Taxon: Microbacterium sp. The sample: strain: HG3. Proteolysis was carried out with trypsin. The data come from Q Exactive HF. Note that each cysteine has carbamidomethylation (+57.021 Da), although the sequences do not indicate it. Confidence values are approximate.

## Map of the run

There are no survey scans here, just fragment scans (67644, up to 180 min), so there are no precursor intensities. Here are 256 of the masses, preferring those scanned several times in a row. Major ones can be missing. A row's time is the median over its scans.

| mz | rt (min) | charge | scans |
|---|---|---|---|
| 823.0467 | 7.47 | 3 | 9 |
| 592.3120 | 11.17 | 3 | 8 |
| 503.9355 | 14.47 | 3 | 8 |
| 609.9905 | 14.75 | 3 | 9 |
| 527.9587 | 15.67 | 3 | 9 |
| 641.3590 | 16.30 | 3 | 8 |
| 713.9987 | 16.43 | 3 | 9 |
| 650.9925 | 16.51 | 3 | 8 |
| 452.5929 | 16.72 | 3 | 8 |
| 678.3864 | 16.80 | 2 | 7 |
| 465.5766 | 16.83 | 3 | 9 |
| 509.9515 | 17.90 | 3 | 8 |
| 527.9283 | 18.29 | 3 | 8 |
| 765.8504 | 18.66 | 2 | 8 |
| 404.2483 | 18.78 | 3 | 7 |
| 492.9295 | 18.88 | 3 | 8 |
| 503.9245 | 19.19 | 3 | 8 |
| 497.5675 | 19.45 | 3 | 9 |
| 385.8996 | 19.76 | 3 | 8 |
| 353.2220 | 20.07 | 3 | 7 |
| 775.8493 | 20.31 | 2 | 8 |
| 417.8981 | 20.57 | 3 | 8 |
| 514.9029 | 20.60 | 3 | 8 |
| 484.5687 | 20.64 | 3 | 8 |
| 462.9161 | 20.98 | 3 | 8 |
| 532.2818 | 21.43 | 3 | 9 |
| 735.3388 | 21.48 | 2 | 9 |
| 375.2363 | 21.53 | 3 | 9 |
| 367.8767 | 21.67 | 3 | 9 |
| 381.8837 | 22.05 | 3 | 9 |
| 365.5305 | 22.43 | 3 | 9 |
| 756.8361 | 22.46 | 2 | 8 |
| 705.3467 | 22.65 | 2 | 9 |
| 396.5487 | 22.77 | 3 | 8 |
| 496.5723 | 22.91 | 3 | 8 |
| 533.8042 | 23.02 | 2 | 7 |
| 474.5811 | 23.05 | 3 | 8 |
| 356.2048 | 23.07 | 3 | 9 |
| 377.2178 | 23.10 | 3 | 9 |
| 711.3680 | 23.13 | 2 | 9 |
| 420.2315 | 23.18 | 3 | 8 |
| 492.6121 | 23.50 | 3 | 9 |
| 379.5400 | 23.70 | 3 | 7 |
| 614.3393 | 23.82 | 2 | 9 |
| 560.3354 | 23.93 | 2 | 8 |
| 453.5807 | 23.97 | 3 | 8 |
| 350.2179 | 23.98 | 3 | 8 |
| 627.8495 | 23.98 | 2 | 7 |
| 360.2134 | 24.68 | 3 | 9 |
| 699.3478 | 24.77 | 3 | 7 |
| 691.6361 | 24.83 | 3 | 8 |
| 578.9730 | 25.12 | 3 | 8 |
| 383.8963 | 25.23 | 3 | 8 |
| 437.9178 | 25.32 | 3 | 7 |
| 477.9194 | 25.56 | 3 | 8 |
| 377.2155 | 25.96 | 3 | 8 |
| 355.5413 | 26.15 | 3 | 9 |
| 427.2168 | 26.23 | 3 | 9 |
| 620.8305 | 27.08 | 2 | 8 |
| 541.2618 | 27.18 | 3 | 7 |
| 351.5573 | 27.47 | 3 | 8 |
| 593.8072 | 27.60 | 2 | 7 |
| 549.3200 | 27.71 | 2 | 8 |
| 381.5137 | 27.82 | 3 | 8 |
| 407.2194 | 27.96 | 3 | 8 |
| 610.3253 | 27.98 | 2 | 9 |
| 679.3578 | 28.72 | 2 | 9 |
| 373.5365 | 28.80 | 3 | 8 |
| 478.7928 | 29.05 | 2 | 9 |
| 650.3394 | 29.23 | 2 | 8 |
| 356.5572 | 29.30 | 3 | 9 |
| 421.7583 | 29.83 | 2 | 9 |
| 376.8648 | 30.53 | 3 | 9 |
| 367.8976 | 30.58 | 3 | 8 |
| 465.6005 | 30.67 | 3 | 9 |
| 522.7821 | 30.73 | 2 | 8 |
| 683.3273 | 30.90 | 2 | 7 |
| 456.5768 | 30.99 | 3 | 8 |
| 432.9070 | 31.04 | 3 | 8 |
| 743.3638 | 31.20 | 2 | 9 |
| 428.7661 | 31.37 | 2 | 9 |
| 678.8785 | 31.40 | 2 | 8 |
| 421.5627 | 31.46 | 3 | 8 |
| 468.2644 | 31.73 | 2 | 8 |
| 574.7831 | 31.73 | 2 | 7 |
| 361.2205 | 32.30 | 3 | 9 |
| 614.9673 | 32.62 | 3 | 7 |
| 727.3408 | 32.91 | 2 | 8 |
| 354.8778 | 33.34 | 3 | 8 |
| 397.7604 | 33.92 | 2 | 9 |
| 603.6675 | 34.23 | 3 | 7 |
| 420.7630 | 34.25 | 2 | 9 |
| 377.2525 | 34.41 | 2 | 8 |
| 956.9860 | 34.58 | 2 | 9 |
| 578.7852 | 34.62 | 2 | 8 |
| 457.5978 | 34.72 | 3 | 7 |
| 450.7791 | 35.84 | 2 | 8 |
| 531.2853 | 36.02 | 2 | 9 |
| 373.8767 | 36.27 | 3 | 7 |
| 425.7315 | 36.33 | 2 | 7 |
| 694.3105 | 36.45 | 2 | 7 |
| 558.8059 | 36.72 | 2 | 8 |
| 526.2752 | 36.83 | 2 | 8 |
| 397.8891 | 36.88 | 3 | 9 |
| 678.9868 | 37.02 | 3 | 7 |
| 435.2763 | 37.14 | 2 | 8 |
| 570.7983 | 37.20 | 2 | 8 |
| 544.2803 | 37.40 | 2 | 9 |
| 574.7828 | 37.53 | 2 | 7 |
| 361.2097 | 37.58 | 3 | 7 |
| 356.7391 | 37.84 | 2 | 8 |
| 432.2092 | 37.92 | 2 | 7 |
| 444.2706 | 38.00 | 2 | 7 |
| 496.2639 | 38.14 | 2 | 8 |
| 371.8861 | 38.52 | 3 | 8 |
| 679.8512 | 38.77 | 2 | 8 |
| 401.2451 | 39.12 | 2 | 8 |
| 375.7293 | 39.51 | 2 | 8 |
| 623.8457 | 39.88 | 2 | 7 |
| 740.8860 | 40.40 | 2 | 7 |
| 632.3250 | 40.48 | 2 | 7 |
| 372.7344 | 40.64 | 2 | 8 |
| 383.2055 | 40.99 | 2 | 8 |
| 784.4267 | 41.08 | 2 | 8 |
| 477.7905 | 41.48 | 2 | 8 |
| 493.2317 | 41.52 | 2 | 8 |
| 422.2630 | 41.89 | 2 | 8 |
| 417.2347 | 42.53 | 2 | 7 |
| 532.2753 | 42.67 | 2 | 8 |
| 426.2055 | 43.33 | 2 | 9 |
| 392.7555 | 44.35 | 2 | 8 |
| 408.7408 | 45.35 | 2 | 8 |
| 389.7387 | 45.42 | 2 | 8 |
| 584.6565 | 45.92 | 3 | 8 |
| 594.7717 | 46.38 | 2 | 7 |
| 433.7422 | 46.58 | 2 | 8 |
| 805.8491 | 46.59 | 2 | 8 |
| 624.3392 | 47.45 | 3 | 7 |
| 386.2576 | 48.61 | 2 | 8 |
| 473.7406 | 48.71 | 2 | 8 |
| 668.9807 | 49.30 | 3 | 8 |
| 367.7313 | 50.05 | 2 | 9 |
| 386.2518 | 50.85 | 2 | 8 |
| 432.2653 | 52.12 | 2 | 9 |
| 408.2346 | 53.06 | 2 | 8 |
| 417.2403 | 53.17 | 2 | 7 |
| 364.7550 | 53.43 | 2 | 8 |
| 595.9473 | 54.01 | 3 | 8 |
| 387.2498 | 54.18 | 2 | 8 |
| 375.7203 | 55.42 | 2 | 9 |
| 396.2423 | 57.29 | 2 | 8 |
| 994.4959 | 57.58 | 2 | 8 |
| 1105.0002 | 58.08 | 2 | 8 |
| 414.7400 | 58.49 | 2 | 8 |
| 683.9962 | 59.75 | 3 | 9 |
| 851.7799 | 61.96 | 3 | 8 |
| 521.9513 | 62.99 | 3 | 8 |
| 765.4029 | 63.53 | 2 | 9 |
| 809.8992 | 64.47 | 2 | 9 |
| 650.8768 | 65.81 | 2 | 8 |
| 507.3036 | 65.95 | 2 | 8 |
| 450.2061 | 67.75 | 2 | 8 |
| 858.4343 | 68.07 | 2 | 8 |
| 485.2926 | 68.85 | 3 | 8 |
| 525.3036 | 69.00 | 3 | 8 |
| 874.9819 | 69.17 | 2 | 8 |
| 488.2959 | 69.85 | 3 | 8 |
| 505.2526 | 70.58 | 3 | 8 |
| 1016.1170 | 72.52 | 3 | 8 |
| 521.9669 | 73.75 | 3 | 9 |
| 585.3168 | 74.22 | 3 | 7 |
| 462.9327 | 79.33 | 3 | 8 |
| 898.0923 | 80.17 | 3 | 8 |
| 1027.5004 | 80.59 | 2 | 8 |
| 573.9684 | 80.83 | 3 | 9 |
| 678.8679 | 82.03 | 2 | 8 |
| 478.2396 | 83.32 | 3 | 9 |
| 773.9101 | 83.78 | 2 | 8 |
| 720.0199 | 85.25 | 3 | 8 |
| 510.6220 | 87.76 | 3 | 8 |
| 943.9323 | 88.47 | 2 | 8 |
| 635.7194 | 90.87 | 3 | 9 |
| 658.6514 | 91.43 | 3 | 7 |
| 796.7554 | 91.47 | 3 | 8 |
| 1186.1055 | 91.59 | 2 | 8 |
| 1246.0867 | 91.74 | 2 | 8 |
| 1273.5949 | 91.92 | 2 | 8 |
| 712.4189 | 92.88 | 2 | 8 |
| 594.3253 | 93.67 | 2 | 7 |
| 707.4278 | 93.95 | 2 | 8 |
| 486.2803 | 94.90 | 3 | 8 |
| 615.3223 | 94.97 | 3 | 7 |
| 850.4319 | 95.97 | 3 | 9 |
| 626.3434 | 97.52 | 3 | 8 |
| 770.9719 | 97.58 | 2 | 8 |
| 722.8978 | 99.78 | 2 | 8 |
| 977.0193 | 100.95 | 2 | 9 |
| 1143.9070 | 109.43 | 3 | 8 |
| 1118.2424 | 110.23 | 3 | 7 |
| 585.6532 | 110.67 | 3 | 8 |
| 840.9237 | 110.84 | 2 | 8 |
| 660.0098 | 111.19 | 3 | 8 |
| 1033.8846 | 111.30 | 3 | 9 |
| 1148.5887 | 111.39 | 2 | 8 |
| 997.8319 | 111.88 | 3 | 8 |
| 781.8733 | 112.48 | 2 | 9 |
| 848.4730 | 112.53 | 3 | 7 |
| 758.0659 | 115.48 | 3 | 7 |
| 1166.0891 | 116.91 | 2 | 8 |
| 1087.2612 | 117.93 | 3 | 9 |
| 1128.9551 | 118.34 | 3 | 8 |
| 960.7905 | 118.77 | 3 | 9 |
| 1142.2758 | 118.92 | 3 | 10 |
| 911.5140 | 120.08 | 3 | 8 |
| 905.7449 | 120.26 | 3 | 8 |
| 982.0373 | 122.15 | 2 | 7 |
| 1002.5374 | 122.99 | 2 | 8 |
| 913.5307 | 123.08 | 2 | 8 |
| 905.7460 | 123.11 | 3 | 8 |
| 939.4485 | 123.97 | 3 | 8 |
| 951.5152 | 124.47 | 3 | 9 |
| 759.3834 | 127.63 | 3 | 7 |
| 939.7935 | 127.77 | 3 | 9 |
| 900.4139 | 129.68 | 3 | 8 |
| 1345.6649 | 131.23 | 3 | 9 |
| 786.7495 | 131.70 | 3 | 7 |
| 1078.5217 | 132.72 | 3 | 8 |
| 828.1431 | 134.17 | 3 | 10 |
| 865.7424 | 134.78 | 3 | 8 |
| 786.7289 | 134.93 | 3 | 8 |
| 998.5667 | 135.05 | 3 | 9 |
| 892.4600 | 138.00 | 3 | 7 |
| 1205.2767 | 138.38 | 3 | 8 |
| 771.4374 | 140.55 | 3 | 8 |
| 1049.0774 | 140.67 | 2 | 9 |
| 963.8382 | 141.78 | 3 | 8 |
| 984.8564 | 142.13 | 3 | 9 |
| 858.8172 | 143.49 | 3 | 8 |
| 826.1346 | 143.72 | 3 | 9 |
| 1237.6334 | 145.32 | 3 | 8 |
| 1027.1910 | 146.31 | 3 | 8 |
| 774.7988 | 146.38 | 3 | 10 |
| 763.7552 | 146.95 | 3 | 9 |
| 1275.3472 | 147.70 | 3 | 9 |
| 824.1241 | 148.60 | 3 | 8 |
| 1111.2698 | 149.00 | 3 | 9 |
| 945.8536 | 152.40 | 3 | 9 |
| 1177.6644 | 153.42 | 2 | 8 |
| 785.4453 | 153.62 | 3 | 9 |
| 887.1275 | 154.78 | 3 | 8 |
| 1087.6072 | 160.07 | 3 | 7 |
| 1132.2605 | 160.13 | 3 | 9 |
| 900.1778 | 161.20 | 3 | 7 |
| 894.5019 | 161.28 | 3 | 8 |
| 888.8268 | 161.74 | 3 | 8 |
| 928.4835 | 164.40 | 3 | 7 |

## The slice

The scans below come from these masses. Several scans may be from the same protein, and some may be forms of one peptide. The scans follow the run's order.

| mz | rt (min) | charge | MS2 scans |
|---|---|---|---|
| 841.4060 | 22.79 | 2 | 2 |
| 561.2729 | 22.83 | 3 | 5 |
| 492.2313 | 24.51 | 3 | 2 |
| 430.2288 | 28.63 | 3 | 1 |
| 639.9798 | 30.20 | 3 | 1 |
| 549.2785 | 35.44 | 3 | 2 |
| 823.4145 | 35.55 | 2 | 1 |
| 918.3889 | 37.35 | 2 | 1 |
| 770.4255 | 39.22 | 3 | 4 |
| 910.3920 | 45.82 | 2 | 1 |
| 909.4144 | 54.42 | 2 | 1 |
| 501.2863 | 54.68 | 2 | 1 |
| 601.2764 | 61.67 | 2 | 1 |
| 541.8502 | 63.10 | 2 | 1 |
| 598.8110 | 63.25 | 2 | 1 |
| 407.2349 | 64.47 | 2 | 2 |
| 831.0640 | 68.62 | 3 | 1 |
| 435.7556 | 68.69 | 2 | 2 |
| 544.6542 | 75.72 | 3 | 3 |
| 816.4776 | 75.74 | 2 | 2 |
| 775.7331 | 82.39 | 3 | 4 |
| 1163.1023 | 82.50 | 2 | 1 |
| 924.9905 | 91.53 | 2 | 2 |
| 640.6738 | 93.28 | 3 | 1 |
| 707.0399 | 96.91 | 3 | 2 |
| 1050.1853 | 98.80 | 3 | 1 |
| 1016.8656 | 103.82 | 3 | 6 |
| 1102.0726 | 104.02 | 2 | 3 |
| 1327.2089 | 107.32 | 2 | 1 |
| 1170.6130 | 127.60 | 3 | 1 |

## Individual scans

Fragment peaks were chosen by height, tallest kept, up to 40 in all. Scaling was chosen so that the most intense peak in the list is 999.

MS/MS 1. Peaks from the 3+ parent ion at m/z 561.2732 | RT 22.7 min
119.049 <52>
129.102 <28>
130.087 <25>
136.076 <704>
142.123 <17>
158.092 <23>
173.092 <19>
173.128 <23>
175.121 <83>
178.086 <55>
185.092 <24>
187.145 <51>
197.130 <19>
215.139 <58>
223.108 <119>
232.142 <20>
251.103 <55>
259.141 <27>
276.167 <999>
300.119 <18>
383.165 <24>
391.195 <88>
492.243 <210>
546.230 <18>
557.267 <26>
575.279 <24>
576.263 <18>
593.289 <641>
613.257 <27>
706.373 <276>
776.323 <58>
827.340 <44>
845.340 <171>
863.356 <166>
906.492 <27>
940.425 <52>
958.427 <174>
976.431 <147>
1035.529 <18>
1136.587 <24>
What it could be:
  YSTGHTESIITTDTR	0.99
Annotation: 175.12: y1, 276.17: y2, 391.20: y3, 492.24: y4, 593.29: y5, 706.37: y6, 906.49: y8, 1035.53: y9, 1136.59: y10, 251.10: b2, 546.23: b5, 776.32: b7, 863.36: b8, 976.43: b9, 158.09: y1-NH3, 259.14: y2-NH3, 575.28: y5-H2O, 576.26: y5-NH3, 845.34: b8-H2O, 958.43: b9-H2O, 223.11: a2, 187.15: int. IT-CO, 197.13: int. IT-H2O, 215.14: int. IT, 383.17: int. STGH, 136.08: immonium Y

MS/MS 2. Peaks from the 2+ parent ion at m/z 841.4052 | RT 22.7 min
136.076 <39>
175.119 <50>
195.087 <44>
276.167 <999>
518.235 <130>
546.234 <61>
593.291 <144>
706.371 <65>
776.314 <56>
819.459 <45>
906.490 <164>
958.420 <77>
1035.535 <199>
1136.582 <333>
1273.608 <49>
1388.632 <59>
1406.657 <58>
The same neutral mass as scan 1, at another charge and at about the same time. The peaks in common include that scan's b7, y1, y2, y5, y6, y8, y9 and y10.
What it could be:
  YSTGHTESIITTDTR	0.99
Annotation: 175.12: y1, 276.17: y2, 593.29: y5, 706.37: y6, 819.46: y7, 906.49: y8, 1035.54: y9, 1136.58: y10, 546.23: b5, 776.31: b7, 1406.66: b13, 958.42: b9-H2O, 1273.61: b12-H2O, 1388.63: b13-H2O, 518.24: a5, 195.09: int. GH, 136.08: immonium Y

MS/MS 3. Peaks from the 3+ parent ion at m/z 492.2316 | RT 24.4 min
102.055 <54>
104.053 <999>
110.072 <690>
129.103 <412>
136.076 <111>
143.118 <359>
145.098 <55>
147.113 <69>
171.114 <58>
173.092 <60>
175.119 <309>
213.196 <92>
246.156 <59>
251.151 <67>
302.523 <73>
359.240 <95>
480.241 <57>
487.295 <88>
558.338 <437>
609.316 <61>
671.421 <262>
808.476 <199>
What it could be:
  MGDM[+15.9949]SEHIAQLAR	0.50
  M[+15.9949]GDMSEHIAQLAR	0.45
The fragments leave the site open.
From: Phosphate-specific transport system accessory protein PhoU (MLI01_05350, A0A4Y4B596, Microbacterium maritypicum)
Annotation for the leading candidate: 175.12: y1, 246.16: y2, 359.24: y3, 487.30: y4, 558.34: y5, 671.42: y6, 808.48: y7, 251.15: int. HI, 102.06: immonium E, 104.05: immonium M, 110.07: immonium H

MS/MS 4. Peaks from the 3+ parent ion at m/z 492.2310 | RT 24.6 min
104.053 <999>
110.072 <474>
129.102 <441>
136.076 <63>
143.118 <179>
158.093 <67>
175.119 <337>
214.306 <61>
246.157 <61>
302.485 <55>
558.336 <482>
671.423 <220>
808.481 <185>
What it could be:
  MGDM[+15.9949]SEHIAQLAR	0.45
  M[+15.9949]GDMSEHIAQLAR	0.45
The fragments leave the site open.
From: Phosphate-specific transport system accessory protein PhoU (MLI01_05350, A0A4Y4B596, Microbacterium maritypicum)
Annotation for the leading candidate: 175.12: y1, 246.16: y2, 558.34: y5, 671.42: y6, 808.48: y7, 158.09: y1-NH3, 104.05: immonium M, 110.07: immonium H

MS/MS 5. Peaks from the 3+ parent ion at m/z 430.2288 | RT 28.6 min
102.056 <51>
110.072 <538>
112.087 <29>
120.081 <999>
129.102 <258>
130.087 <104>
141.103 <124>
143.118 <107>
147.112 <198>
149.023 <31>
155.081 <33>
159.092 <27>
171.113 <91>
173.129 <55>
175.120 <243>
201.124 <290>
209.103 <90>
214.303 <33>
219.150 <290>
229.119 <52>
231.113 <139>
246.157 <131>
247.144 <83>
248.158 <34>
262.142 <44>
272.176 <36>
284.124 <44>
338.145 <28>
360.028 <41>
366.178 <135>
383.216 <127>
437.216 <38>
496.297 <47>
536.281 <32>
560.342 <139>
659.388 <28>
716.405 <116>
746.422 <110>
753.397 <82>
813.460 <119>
What it could be:
  DLHAVAADLHAR	0.99
Annotation: 175.12: y1, 246.16: y2, 383.22: y3, 496.30: y4, 753.40: y7, 229.12: b2, 366.18: b3, 437.22: b4, 536.28: b5, 201.12: a2, 110.07: immonium H, 112.09: immonium R-NH3

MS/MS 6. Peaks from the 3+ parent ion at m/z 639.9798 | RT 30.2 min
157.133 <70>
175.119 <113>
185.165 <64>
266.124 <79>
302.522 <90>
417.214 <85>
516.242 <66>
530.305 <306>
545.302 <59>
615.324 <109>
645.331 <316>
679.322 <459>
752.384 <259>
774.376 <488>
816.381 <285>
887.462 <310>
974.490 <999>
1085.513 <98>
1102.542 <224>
What it could be:
  M[+15.9949]REVFHQSLEDLQNR	0.99
From: Phosphate-specific transport system accessory protein PhoU (MLI01_05350, A0A4Y4B596, Microbacterium maritypicum)
Annotation: 175.12: y1, 417.21: y3, 530.31: y4, 645.33: y5, 774.38: y6, 887.46: y7, 974.49: y8, 1102.54: y9, 679.32: b5, 816.38: b6, 516.24: b8²⁺, 1085.51: y9-NH3, 615.32: b5-CH4SO, 752.38: b6-CH4SO, 266.12: int. HQ

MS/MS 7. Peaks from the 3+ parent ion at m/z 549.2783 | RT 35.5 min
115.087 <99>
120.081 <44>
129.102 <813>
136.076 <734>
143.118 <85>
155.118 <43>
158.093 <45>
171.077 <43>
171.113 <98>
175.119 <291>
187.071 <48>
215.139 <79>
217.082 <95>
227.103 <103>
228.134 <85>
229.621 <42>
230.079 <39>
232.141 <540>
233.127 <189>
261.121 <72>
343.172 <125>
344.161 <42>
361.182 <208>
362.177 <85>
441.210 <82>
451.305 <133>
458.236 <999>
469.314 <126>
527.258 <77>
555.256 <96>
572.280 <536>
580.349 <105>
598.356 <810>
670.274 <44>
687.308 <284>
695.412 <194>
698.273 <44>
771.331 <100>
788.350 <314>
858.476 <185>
What it could be:
  GGLKLEPYTDNPEGR	0.99
Annotation: 175.12: y1, 232.14: y2, 361.18: y3, 458.24: y4, 229.62: y4²⁺, 572.28: y5, 687.31: y6, 344.16: y6²⁺, 788.35: y7, 228.13: b3, 469.31: b5, 598.36: b6, 695.41: b7, 858.48: b8, 158.09: y1-NH3, 343.17: y3-H2O, 441.21: y4-NH3, 555.26: y5-NH3, 670.27: y6-NH3, 771.33: y7-NH3, 451.31: b5-H2O, 580.35: b6-H2O, 143.12: int. GL-CO, 171.11: int. GL, 187.07: int. EG, 217.08: int. TD, 227.10: int. EP, 230.08: int. DN, 233.13: int. PY-CO, 261.12: int. PY, 136.08: immonium Y

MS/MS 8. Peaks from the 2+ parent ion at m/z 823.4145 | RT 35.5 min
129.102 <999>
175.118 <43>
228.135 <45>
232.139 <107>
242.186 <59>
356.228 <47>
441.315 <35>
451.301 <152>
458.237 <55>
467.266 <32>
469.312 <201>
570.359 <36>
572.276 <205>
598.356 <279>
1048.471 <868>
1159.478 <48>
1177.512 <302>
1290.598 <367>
Same neutral mass as scan 7, in a different charge state and at about the same time. Shared peaks include scan 7's b3, b5, b6, y1, y2, y4 and y5.
What it could be:
  GGLKLEPYTDNPEGR	0.99
Annotation: 175.12: y1, 232.14: y2, 458.24: y4, 572.28: y5, 1048.47: y9, 1177.51: y10, 1290.60: y11, 228.14: b3, 356.23: b4, 469.31: b5, 598.36: b6, 451.30: b5-H2O, 441.32: a5, 570.36: a6, 242.19: int. LK

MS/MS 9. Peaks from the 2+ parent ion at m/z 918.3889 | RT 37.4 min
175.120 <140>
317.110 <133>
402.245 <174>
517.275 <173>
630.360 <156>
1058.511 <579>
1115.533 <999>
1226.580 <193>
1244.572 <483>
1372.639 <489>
What it could be:
  SDNM[+15.9949]GAEGPTDDIDINR	0.99
Annotation: 175.12: y1, 402.25: y3, 517.28: y4, 630.36: y5, 1058.51: y9, 1115.53: y10, 1244.57: y11, 1372.64: y13, 317.11: b3, 1226.58: y11-H2O

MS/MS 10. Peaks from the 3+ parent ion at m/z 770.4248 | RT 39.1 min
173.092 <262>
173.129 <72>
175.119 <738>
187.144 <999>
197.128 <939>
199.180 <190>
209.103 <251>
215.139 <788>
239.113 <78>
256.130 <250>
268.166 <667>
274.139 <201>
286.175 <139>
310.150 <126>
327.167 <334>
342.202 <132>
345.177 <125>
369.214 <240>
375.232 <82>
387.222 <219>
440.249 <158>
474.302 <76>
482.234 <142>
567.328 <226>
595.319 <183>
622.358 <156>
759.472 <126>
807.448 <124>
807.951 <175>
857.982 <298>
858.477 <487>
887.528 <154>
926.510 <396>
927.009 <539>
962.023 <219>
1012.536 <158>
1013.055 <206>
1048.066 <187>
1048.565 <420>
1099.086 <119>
What it could be:
  ITATAHTQIEAERQTALVSLR	0.99
From: F0F1 ATP synthase subunit B (NMQ05_10740, A0ACD4B1V9, Microbacterium maritypicum)
Annotation: 175.12: y1, 375.23: y3, 474.30: y4, 759.47: y7, 887.53: y8, 622.36: y11²⁺, 807.45: y14²⁺, 857.98: y15²⁺, 926.51: y16²⁺, 962.02: y17²⁺, 1012.54: y18²⁺, 1048.07: y19²⁺, 215.14: b2, 286.18: b3, 387.22: b4, 595.32: b6, 197.13: b2-H2O, 268.17: b3-H2O, 369.21: b4-H2O, 440.25: b5-H2O, 187.14: a2, 567.33: a6, 173.09: int. TA, 209.10: int. AH, 239.11: int. HT, 256.13: int. TAT-H2O, 274.14: int. TAT, 310.15: int. TAH, 345.18: int. TATA, 807.95: y14²⁺ isotope, 858.48: y15²⁺ isotope, 927.01: y16²⁺ isotope, 1048.57: y19²⁺ isotope

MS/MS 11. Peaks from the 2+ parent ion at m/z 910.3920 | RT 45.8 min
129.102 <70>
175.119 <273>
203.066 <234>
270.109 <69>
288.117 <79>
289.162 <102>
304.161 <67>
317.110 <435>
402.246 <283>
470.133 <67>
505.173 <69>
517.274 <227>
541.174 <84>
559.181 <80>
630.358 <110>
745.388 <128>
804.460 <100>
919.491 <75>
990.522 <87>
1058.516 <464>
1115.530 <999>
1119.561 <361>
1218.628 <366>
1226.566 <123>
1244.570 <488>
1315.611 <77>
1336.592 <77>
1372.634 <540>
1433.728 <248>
Against scan 9, this peptide measures about 15.99 Da lighter. The peaks in common include scan 9's y1, y3, y4, y5, y9, y10, y11 and y13.
What it could be:
  SDNMGAEGPTDDIDINR	0.99
Annotation: 175.12: y1, 289.16: y2, 402.25: y3, 517.27: y4, 630.36: y5, 745.39: y6, 1058.52: y9, 1115.53: y10, 1244.57: y11, 1315.61: y12, 1372.63: y13, 203.07: b2, 317.11: b3, 505.17: b5, 1226.57: y11-H2O, 559.18: b6-NH3
Probable co-eluting peptide: ASEVGSAVEADGTTASIVR, charge 2, m/z 910.46; its peaks: 288.12: b3, 804.46: y8, 990.52: y10, 1119.56: y11, 1218.63: y12, 1433.73: y15

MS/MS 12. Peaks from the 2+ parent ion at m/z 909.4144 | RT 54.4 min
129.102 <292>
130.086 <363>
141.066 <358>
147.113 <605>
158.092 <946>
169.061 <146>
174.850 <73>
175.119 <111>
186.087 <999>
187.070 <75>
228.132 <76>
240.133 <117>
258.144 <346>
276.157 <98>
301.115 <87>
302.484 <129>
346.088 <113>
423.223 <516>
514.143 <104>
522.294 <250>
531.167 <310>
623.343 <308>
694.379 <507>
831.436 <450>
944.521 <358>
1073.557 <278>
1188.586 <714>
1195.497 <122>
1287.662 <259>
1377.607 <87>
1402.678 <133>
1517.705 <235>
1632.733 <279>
What it could be:
  NADDDVDELHATVFEK	0.99
From: Phosphate-specific transport system accessory protein PhoU (MLI01_05350, A0A4Y4B596, Microbacterium maritypicum)
Annotation: 147.11: y1, 276.16: y2, 423.22: y3, 522.29: y4, 623.34: y5, 694.38: y6, 831.44: y7, 944.52: y8, 1073.56: y9, 1188.59: y10, 1287.66: y11, 1402.68: y12, 1517.71: y13, 1632.73: y14, 186.09: b2, 301.12: b3, 531.17: b5, 1195.50: b11, 129.10: y1-H2O, 130.09: y1-NH3, 258.14: y2-H2O, 169.06: b2-NH3, 514.14: b5-NH3, 1377.61: b13-H2O, 158.09: a2, 187.07: int. AD, 346.09: int. DDD

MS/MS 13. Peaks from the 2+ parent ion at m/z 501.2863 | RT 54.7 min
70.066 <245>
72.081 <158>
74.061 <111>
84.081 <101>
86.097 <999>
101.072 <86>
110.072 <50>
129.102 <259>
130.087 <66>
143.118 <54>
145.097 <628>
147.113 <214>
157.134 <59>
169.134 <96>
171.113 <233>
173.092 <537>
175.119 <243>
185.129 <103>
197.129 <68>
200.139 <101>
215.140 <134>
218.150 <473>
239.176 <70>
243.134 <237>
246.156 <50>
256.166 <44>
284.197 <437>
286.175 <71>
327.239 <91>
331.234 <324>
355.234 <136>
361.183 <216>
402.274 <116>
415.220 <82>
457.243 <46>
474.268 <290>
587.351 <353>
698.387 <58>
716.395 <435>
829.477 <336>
What it could be:
  TALEILGER	0.99
Annotation: 175.12: y1, 361.18: y3, 474.27: y4, 587.35: y5, 716.40: y6, 829.48: y7, 173.09: b2, 286.18: b3, 415.22: b4, 457.24: y4-NH3, 698.39: y6-H2O, 74.06: a1, 145.10: a2, 143.12: int. LG-CO, 157.13: int. AL-CO, 171.11: int. LG, 185.13: int. AL, 215.14: int. LE-CO, 243.13: int. LE, 284.20: int. ILG, 86.10: immonium L/I

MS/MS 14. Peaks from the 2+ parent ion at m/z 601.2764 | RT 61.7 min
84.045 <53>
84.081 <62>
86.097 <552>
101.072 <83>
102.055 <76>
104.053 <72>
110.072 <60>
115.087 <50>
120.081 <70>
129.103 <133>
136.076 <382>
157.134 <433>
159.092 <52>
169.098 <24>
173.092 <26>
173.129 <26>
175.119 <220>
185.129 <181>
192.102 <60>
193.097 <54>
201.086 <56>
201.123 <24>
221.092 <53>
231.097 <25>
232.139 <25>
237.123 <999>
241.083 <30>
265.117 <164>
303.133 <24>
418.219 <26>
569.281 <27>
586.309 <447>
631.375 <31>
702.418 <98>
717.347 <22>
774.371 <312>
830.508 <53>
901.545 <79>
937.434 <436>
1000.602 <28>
What it could be:
  TYYGMPAWGR	0.99
From: DUF1801 domain-containing protein (NMQ05_00085, A0ACD4B5N1, Microbacterium maritypicum)
Annotation: 175.12: y1, 232.14: y2, 418.22: y3, 586.31: y5, 717.35: y6, 774.37: y7, 937.43: y8, 265.12: b2, 569.28: y5-NH3, 237.12: a2, 169.10: int. PA, 193.10: int. YG-CO, 221.09: int. YG, 104.05: immonium M, 136.08: immonium Y, 159.09: immonium W
Probable co-eluting peptide: ALEEADGDVAKATEILR, charge 3, m/z 600.98; its peaks: 185.13: b2, 631.38: y5, 702.42: y6, 830.51: y7, 901.55: y8

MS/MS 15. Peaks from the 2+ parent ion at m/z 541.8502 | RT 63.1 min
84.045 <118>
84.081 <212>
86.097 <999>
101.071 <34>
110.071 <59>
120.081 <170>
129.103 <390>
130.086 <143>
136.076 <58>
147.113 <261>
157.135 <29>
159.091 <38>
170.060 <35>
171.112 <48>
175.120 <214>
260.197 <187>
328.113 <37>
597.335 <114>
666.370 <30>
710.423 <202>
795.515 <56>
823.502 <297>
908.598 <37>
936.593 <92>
What it could be:
  RTPLELLLK	0.99
From: ATP-dependent DNA helicase RecQ (PWF71_05060, A0AAJ5VD18, Microbacterium maritypicum)
Annotation: 147.11: y1, 260.20: y2, 597.34: b5, 710.42: b6, 823.50: b7, 936.59: b8, 129.10: y1-H2O, 130.09: y1-NH3, 795.52: a7, 908.60: a8, 84.05: immonium E-H2O, 84.08: immonium K-NH3, 86.10: immonium L/I

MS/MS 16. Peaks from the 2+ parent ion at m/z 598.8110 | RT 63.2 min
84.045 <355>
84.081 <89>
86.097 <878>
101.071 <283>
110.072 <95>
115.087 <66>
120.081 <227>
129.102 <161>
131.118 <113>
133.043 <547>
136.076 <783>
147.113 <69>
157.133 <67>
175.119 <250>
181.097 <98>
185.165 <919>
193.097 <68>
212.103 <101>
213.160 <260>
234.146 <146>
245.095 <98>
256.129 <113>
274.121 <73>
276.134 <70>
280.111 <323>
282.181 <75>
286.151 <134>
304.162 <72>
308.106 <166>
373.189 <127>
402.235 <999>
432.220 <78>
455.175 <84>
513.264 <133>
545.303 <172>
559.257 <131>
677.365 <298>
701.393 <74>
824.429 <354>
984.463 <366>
What it could be:
  VLCFFQPASK	0.99
From: DUF1801 domain-containing protein (NMQ05_00085, A0ACD4B5N1, Microbacterium maritypicum)
Annotation: 147.11: y1, 234.15: y2, 402.24: y4, 677.37: y6, 824.43: y7, 984.46: y8, 213.16: b2, 373.19: b3, 129.10: y1-H2O, 513.26: y5-NH3, 185.17: a2, 256.13: int. PAS, 274.12: int. LC, 276.13: int. FQ, 280.11: int. CF-CO, 308.11: int. CF, 455.18: int. CFF, 84.05: immonium Q-NH3, 84.08: immonium K-NH3, 86.10: immonium L/I, 101.07: immonium Q, 120.08: immonium F, 133.04: immonium C(cam)

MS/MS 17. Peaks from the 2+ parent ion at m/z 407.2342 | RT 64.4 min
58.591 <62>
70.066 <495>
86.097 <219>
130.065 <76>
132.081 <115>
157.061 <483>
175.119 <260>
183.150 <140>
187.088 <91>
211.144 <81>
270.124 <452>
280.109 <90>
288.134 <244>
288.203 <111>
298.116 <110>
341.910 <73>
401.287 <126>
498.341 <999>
What it could be:
  [+42.0106]-MAAPILR	0.90
Annotation: 175.12: y1, 288.20: y2, 401.29: y3, 498.34: y4, 298.12: b3-H2O, 288.13: a3, 183.15: int. PI-CO, 211.14: int. PI, 70.07: immonium P, 86.10: immonium L/I

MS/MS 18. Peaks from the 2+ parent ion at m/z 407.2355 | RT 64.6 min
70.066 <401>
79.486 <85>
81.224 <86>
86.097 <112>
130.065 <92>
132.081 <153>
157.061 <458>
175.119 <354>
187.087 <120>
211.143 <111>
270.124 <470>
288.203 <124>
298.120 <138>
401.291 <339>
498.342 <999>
Same precursor as scan 17 and at about the same time. Recurring here: that scan's y1, y2, y3 and y4.
What it could be:
  [+42.0106]-MAAPILR	0.98
Annotation: 175.12: y1, 288.20: y2, 401.29: y3, 498.34: y4, 298.12: b3-H2O, 211.14: int. PI, 70.07: immonium P, 86.10: immonium L/I

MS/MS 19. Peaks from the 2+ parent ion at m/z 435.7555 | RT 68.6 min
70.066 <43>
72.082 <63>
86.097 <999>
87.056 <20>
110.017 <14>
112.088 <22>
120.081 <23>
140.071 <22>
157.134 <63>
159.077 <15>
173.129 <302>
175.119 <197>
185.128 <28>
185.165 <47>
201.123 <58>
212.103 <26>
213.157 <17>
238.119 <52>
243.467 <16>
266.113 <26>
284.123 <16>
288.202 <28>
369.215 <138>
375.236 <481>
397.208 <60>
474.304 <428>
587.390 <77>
Relative to scan 10, the neutral mass is about 1438.76 Da lighter. The peaks in common include that scan's y1, y3 and y4.
What it could be:
  [-17.0265]-QTALVSLR	0.98
From: F0F1 ATP synthase subunit B (NMQ05_10740, A0ACD4B1V9, Microbacterium maritypicum)
Annotation: 175.12: y1, 288.20: y2, 375.24: y3, 474.30: y4, 587.39: y5, 284.12: b3, 397.21: b4, 266.11: b3-H2O, 369.22: a4, 157.13: int. AL-CO, 173.13: int. SL-CO, 185.13: int. AL, 185.17: int. LV-CO, 201.12: int. SL, 213.16: int. LV, 72.08: immonium V, 86.10: immonium L/I, 112.09: immonium R-NH3

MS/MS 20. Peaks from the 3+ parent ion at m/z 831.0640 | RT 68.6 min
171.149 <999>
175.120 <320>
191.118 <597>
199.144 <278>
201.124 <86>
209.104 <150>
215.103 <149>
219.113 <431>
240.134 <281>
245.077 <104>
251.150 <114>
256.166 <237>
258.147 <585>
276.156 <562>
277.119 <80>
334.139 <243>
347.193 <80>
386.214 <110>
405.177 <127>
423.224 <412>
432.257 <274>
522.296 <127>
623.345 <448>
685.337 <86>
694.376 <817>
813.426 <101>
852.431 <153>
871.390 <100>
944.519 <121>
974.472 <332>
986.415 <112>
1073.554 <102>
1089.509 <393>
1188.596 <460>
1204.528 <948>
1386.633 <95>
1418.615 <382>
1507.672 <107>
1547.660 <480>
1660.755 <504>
Against scan 12, this peptide measures about 673.36 Da heavier. The peaks in common include scan 12's y2, y3, y4, y5, y6, y8, y9 and y10. Shifted by that mass: scan 12's b3 to 974.47 (b9 here), b5 to 1204.53 (b11 here).
What it could be:
  FADAIRNADDDVDELHATVFEK	0.99
From: Phosphate-specific transport system accessory protein PhoU (MLI01_05350, A0A4Y4B596, Microbacterium maritypicum)
Annotation: 276.16: y2, 423.22: y3, 522.30: y4, 623.35: y5, 694.38: y6, 944.52: y8, 1073.55: y9, 1188.60: y10, 219.11: b2, 334.14: b3, 405.18: b4, 974.47: b9, 1089.51: b10, 1204.53: b11, 1418.62: b13, 1547.66: b14, 1660.76: b15, 258.15: y2-H2O, 813.43: y7-H2O, 191.12: a2, 201.12: int. TV, 209.10: int. HA, 215.10: int. DV, 245.08: int. DE, 251.15: int. LH, 277.12: int. FE

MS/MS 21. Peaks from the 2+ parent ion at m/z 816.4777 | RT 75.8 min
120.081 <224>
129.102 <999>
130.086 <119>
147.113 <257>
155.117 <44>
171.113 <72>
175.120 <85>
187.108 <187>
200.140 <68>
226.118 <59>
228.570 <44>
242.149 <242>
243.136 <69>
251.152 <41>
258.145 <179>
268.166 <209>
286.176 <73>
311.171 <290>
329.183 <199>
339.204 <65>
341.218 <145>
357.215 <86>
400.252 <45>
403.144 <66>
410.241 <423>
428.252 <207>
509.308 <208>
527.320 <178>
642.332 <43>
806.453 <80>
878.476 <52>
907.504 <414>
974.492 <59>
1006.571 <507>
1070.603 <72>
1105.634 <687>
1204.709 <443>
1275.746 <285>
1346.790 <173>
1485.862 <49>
What it could be:
  VSVAAVVVTFNRLEK	0.99
Annotation: 147.11: y1, 806.45: y6, 907.50: y7, 1006.57: y8, 1105.63: y9, 1204.71: y10, 1275.75: y11, 1346.79: y12, 187.11: b2, 286.18: b3, 357.22: b4, 428.25: b5, 527.32: b6, 129.10: y1-H2O, 130.09: y1-NH3, 258.15: y2-H2O, 268.17: b3-H2O, 339.20: b4-H2O, 410.24: b5-H2O, 509.31: b6-H2O, 171.11: int. VA, 242.15: int. VAA, 243.14: int. LE, 329.18: int. SVAA, 341.22: int. VAAV, 120.08: immonium F

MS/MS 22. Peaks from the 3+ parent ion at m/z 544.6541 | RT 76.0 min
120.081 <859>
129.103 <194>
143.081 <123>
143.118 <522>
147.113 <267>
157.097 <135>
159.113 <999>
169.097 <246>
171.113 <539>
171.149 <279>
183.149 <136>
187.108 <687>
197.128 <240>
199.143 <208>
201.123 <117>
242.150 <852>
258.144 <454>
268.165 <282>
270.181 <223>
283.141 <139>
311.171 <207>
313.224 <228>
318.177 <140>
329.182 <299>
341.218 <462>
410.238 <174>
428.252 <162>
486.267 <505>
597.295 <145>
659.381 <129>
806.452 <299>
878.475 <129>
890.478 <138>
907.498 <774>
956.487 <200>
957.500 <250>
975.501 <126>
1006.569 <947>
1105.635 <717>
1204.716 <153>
The same neutral mass as scan 21, in a different charge state and at about the same time. The peaks in common include that scan's b2, b5, y1, y6, y7, y8, y9 and y10.
What it could be:
  VSVAAVVVTFNRLEK	0.99
Annotation: 147.11: y1, 659.38: y5, 806.45: y6, 907.50: y7, 1006.57: y8, 1105.64: y9, 1204.72: y10, 187.11: b2, 428.25: b5, 129.10: y1-H2O, 258.14: y2-H2O, 890.48: y7-NH3, 169.10: b2-H2O, 268.17: b3-H2O, 410.24: b5-H2O, 159.11: a2, 143.08: int. AA, 143.12: int. VA-CO, 171.11: int. VA, 171.15: int. VV-CO, 199.14: int. VV, 201.12: int. VT, 242.15: int. VAA, 270.18: int. AVV, 329.18: int. SVAA, 341.22: int. VAAV, 120.08: immonium F

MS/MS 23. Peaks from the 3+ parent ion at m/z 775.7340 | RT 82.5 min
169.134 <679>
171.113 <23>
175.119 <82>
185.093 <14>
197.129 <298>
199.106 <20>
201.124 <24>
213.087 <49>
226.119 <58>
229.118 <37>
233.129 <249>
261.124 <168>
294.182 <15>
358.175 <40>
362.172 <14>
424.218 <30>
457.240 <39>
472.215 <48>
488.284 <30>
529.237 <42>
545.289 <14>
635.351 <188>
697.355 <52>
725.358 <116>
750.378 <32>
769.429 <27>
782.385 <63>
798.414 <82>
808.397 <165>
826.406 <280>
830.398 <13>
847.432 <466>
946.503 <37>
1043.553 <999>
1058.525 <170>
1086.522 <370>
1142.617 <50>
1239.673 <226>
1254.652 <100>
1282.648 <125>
What it could be:
  ARDEGPVTPYPVPVPDFALER	0.99
Annotation: 175.12: y1, 488.28: y4, 635.35: y5, 750.38: y6, 847.43: y7, 424.22: y7²⁺, 946.50: y8, 1043.55: y9, 1142.62: y10, 1239.67: y11, 472.22: b4, 529.24: b5, 725.36: b7, 826.41: b8, 1086.52: b10, 1282.65: b12, 830.40: y7-NH3, 808.40: b8-H2O, 798.41: a8, 1058.53: a10, 1254.65: a12, 169.13: int. PV-CO, 171.11: int. TP-CO, 185.09: int. PD-CO, 197.13: int. PV, 199.11: int. TP, 201.12: int. VT, 213.09: int. PD, 233.13: int. PY-CO, 261.12: int. PY, 294.18: int. PVP, 358.18: int. PYP, 362.17: int. TPY

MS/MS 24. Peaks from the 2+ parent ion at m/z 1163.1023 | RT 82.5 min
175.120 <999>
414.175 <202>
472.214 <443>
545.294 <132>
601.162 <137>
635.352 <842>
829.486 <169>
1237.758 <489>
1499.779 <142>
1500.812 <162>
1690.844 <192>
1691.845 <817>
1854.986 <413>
Same neutral mass as scan 23, in a different charge state and at about the same time. Shared peaks include that scan's b4, y1 and y5.
What it could be:
  ARDEGPVTPYPVPVPDFALER	0.60
Annotation: 175.12: y1, 635.35: y5, 1499.78: y13, 472.21: b4, 1690.84: b16

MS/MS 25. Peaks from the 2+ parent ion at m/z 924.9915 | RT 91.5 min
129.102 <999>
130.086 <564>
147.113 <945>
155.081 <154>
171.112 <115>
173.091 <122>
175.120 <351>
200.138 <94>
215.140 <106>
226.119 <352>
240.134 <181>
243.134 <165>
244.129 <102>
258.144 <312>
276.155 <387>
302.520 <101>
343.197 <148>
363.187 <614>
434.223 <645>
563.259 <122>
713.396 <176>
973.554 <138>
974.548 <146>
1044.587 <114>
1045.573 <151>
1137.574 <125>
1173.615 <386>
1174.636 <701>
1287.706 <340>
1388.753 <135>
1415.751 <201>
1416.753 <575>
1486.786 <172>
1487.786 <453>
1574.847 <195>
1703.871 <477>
What it could be:
  ATAVVDRFLAELEASEK	0.99
From: F0F1 ATP synthase subunit B (NMQ05_10740, A0ACD4B1V9, Microbacterium maritypicum)
Annotation: 147.11: y1, 276.16: y2, 363.19: y3, 434.22: y4, 563.26: y5, 173.09: b2, 244.13: b3, 343.20: b4, 713.40: b7, 973.55: b9, 1044.59: b10, 1173.62: b11, 1415.75: b13, 1486.79: b14, 129.10: y1-H2O, 130.09: y1-NH3, 258.14: y2-H2O, 155.08: b2-H2O, 226.12: b3-H2O, 171.11: int. AV, 215.14: int. EL-CO, 243.13: int. EL

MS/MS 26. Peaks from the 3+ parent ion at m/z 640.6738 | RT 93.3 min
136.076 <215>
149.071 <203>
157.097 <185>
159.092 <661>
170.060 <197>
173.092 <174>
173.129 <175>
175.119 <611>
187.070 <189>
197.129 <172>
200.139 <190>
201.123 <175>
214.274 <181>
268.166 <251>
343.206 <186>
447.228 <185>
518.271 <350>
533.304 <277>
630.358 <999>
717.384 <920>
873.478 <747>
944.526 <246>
What it could be:
  ATIYDVAELAGVSPATVSR	0.90
From: LacI family transcriptional regulator (F6W70_00885, A0AAD3X6A8, Microbacterium maritypicum)
Annotation: 175.12: y1, 533.30: y5, 630.36: y6, 717.38: y7, 873.48: y9, 173.09: b2, 343.21: y3-H2O, 268.17: b3-H2O, 157.10: int. GV, 173.13: int. TV-CO, 201.12: int. TV, 136.08: immonium Y

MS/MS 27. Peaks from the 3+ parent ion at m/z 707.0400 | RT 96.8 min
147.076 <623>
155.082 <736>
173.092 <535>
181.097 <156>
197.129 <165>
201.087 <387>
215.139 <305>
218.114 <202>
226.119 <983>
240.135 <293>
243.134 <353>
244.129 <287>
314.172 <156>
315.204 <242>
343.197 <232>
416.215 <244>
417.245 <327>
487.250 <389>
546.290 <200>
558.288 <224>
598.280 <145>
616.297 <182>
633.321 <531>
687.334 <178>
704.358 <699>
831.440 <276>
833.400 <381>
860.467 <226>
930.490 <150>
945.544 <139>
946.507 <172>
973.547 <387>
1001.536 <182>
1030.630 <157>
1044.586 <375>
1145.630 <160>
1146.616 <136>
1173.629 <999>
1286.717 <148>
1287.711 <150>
Relative to scan 25, this peptide measures about 270.13 Da heavier. Recurring here: that scan's b2, b3, b4, b9, b10 and b11. Moved by the same mass: scan 25's y1 to 417.25 (y4 here), y2 to 546.29 (y5 here), y3 to 633.32 (y6 here), y4 to 704.36 (y7 here), y5 to 833.40 (y8 here).
What it could be:
  ATAVVDRFLAELEASEKAAQ	0.99
From: F0F1 ATP synthase subunit B (NMQ05_10740, A0ACD4B1V9, Microbacterium maritypicum)
Annotation: 147.08: y1, 218.11: y2, 417.25: y4, 546.29: y5, 633.32: y6, 704.36: y7, 833.40: y8, 173.09: b2, 244.13: b3, 343.20: b4, 860.47: b8, 973.55: b9, 1044.59: b10, 1173.63: b11, 1286.72: b12, 201.09: y2-NH3, 616.30: y6-NH3, 687.33: y7-NH3, 155.08: b2-H2O, 226.12: b3-H2O, 315.20: a4, 1145.63: a11, 215.14: int. EL-CO, 243.13: int. EL, 314.17: int. VVD, 416.22: int. ASEK, 1287.71: b12 isotope

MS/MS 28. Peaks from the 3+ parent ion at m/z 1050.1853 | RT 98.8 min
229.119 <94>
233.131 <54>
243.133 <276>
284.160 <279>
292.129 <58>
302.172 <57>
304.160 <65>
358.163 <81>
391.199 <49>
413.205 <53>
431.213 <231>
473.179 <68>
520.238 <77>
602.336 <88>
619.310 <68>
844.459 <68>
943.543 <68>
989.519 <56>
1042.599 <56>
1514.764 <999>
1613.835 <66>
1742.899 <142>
What it could be:
  STLEVEDEIYQVEVPMEDVVEIKNGQR	0.90
Annotation: 602.34: y5, 844.46: y7, 943.54: y8, 1042.60: y9, 1514.76: y13, 1613.84: y14, 1742.90: y15, 302.17: b3, 431.21: b4, 284.16: b3-H2O, 413.21: b4-H2O, 229.12: int. EV, 243.13: int. LE, 292.13: int. YQ, 358.16: int. EVE, 391.20: int. YQV, 520.24: int. YQVE

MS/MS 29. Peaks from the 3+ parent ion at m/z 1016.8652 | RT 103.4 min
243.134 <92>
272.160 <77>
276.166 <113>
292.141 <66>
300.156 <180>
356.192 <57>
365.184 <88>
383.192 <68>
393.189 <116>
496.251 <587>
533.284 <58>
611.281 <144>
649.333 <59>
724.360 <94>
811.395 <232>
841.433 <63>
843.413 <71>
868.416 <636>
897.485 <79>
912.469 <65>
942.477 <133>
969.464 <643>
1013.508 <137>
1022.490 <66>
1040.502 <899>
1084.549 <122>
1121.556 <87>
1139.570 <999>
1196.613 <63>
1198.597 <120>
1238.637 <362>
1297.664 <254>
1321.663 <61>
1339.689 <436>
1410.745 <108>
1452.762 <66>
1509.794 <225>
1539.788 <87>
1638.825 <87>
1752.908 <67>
What it could be:
  TPGHPGPGAAVAAGGVLEGLTVVATGSLDGYTR	0.99
Annotation: 276.17: y2, 496.25: y4, 611.28: y5, 724.36: y6, 811.40: y7, 868.42: y8, 969.46: y9, 1040.50: y10, 1139.57: y11, 1238.64: y12, 1339.69: y13, 1452.76: y14, 1509.79: y15, 1638.83: y16, 393.19: b4, 843.41: b10, 942.48: b11, 1013.51: b12, 1084.55: b13, 1198.60: b15, 1297.66: b16, 649.33: b16²⁺, 1410.75: b17, 1539.79: b18, 1022.49: y10-H2O, 1121.56: y11-H2O, 1321.66: y13-H2O, 243.13: int. LE, 272.16: int. GLT, 292.14: int. PGH, 300.16: int. LEG

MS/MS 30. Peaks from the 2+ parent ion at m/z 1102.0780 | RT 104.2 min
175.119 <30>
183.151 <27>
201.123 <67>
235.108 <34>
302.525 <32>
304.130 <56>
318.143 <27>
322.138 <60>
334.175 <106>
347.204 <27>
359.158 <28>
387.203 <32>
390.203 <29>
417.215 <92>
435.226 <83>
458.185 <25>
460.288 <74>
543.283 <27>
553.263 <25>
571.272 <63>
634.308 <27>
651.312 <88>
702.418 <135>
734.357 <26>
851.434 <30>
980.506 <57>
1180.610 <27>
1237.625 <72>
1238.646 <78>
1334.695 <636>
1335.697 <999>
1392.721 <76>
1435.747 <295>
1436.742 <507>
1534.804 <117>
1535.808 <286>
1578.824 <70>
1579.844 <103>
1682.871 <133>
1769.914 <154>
What it could be:
  LGYTSFVTPGTVYDLELATR	0.90
Annotation: 175.12: y1, 347.20: y3, 460.29: y4, 702.42: y6, 980.51: y8, 1180.61: y10, 1237.63: y11, 1334.70: y12, 1435.75: y13, 1534.80: y14, 334.18: b3, 435.23: b4, 417.22: b4-H2O, 651.31: b6-H2O, 851.43: b8-H2O, 304.13: int. GYT-H2O, 322.14: int. GYT, 1335.70: y12 isotope, 1436.74: y13 isotope

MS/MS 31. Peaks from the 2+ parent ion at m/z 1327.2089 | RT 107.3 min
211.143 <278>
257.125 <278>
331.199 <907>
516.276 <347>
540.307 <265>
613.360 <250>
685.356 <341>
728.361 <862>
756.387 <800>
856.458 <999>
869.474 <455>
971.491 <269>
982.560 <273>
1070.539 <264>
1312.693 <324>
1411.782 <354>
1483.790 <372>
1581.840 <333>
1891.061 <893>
What it could be: unidentified

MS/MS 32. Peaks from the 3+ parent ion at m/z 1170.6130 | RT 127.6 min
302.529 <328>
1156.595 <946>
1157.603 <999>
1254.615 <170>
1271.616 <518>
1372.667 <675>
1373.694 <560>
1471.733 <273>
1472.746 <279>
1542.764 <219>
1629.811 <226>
What it could be:
  LRLNQPLAALETVEQAMSAVTDPATDEVVQAAR picked at isotope +2	0.55
Annotation: 1156.60: y11, 1271.62: y12, 1372.67: y13, 1471.73: y14, 1542.76: y15, 1629.81: y16, 1157.60: y11 isotope, 1472.75: y14 isotope

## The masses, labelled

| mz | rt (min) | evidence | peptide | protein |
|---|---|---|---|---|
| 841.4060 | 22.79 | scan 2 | YSTGHTESIITTDTR | - |
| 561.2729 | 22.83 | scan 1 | YSTGHTESIITTDTR | - |
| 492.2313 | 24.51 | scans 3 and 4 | MGDM[+15.9949]SEHIAQLAR (site uncertain) | Phosphate-specific transport system accessory protein PhoU (A0A4Y4B596) |
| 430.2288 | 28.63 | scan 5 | DLHAVAADLHAR | - |
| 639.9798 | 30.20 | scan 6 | M[+15.9949]REVFHQSLEDLQNR | Phosphate-specific transport system accessory protein PhoU (A0A4Y4B596) |
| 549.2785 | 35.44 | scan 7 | GGLKLEPYTDNPEGR | - |
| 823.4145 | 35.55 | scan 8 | GGLKLEPYTDNPEGR | - |
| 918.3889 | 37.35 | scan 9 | SDNM[+15.9949]GAEGPTDDIDINR | - |
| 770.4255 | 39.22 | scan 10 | ITATAHTQIEAERQTALVSLR | F0F1 ATP synthase subunit B (A0ACD4B1V9) |
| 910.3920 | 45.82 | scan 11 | SDNMGAEGPTDDIDINR | - |
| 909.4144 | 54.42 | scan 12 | NADDDVDELHATVFEK | Phosphate-specific transport system accessory protein PhoU (A0A4Y4B596) |
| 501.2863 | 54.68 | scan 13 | TALEILGER | - |
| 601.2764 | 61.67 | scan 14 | TYYGMPAWGR | DUF1801 domain-containing protein (A0ACD4B5N1) |
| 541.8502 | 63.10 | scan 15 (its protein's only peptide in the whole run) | RTPLELLLK | ATP-dependent DNA helicase RecQ (A0AAJ5VD18) (rests on one peptide) |
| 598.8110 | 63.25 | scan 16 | VLCFFQPASK | DUF1801 domain-containing protein (A0ACD4B5N1) |
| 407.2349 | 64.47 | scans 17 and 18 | [+42.0106]-MAAPILR | - |
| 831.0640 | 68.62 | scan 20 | FADAIRNADDDVDELHATVFEK | Phosphate-specific transport system accessory protein PhoU (A0A4Y4B596) |
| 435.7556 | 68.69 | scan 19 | [-17.0265]-QTALVSLR | F0F1 ATP synthase subunit B (A0ACD4B1V9) |
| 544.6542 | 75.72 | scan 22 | VSVAAVVVTFNRLEK | - |
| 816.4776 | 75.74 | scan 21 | VSVAAVVVTFNRLEK | - |
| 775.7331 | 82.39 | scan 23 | ARDEGPVTPYPVPVPDFALER | - |
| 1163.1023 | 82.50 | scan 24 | ARDEGPVTPYPVPVPDFALER (uncertain) | - |
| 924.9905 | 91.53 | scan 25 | ATAVVDRFLAELEASEK | F0F1 ATP synthase subunit B (A0ACD4B1V9) |
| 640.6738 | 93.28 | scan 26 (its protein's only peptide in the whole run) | ATIYDVAELAGVSPATVSR | LacI family transcriptional regulator (A0AAD3X6A8) (rests on one peptide) |
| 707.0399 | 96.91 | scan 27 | ATAVVDRFLAELEASEKAAQ | F0F1 ATP synthase subunit B (A0ACD4B1V9) |
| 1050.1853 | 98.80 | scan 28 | STLEVEDEIYQVEVPMEDVVEIKNGQR | - |
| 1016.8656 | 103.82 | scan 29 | TPGHPGPGAAVAAGGVLEGLTVVATGSLDGYTR | - |
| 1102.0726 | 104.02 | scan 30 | LGYTSFVTPGTVYDLELATR | - |
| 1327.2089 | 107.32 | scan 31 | no label | - |
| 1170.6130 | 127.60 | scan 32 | LRLNQPLAALETVEQAMSAVTDPATDEVVQAAR picked at isotope +2 (uncertain) | - |

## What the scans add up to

- Scans 3, 4, 6, 12 and 20: 4 peptides of Phosphate-specific transport system accessory protein PhoU (MLI01_05350, A0A4Y4B596, Microbacterium maritypicum). These scans cover residues 5-19, 97-109 and 150-171 of its 240 residues.
- Scans 10, 19, 25 and 27: 4 peptides of F0F1 ATP synthase subunit B (NMQ05_10740, A0ACD4B1V9, Microbacterium maritypicum). These scans cover residues 120-140 and 165-184 of its 184 residues.
- Scans 14 and 16: 2 peptides of DUF1801 domain-containing protein (NMQ05_00085, A0ACD4B5N1, Microbacterium maritypicum). These scans cover residues 78-87 and 91-100 of its 148 residues.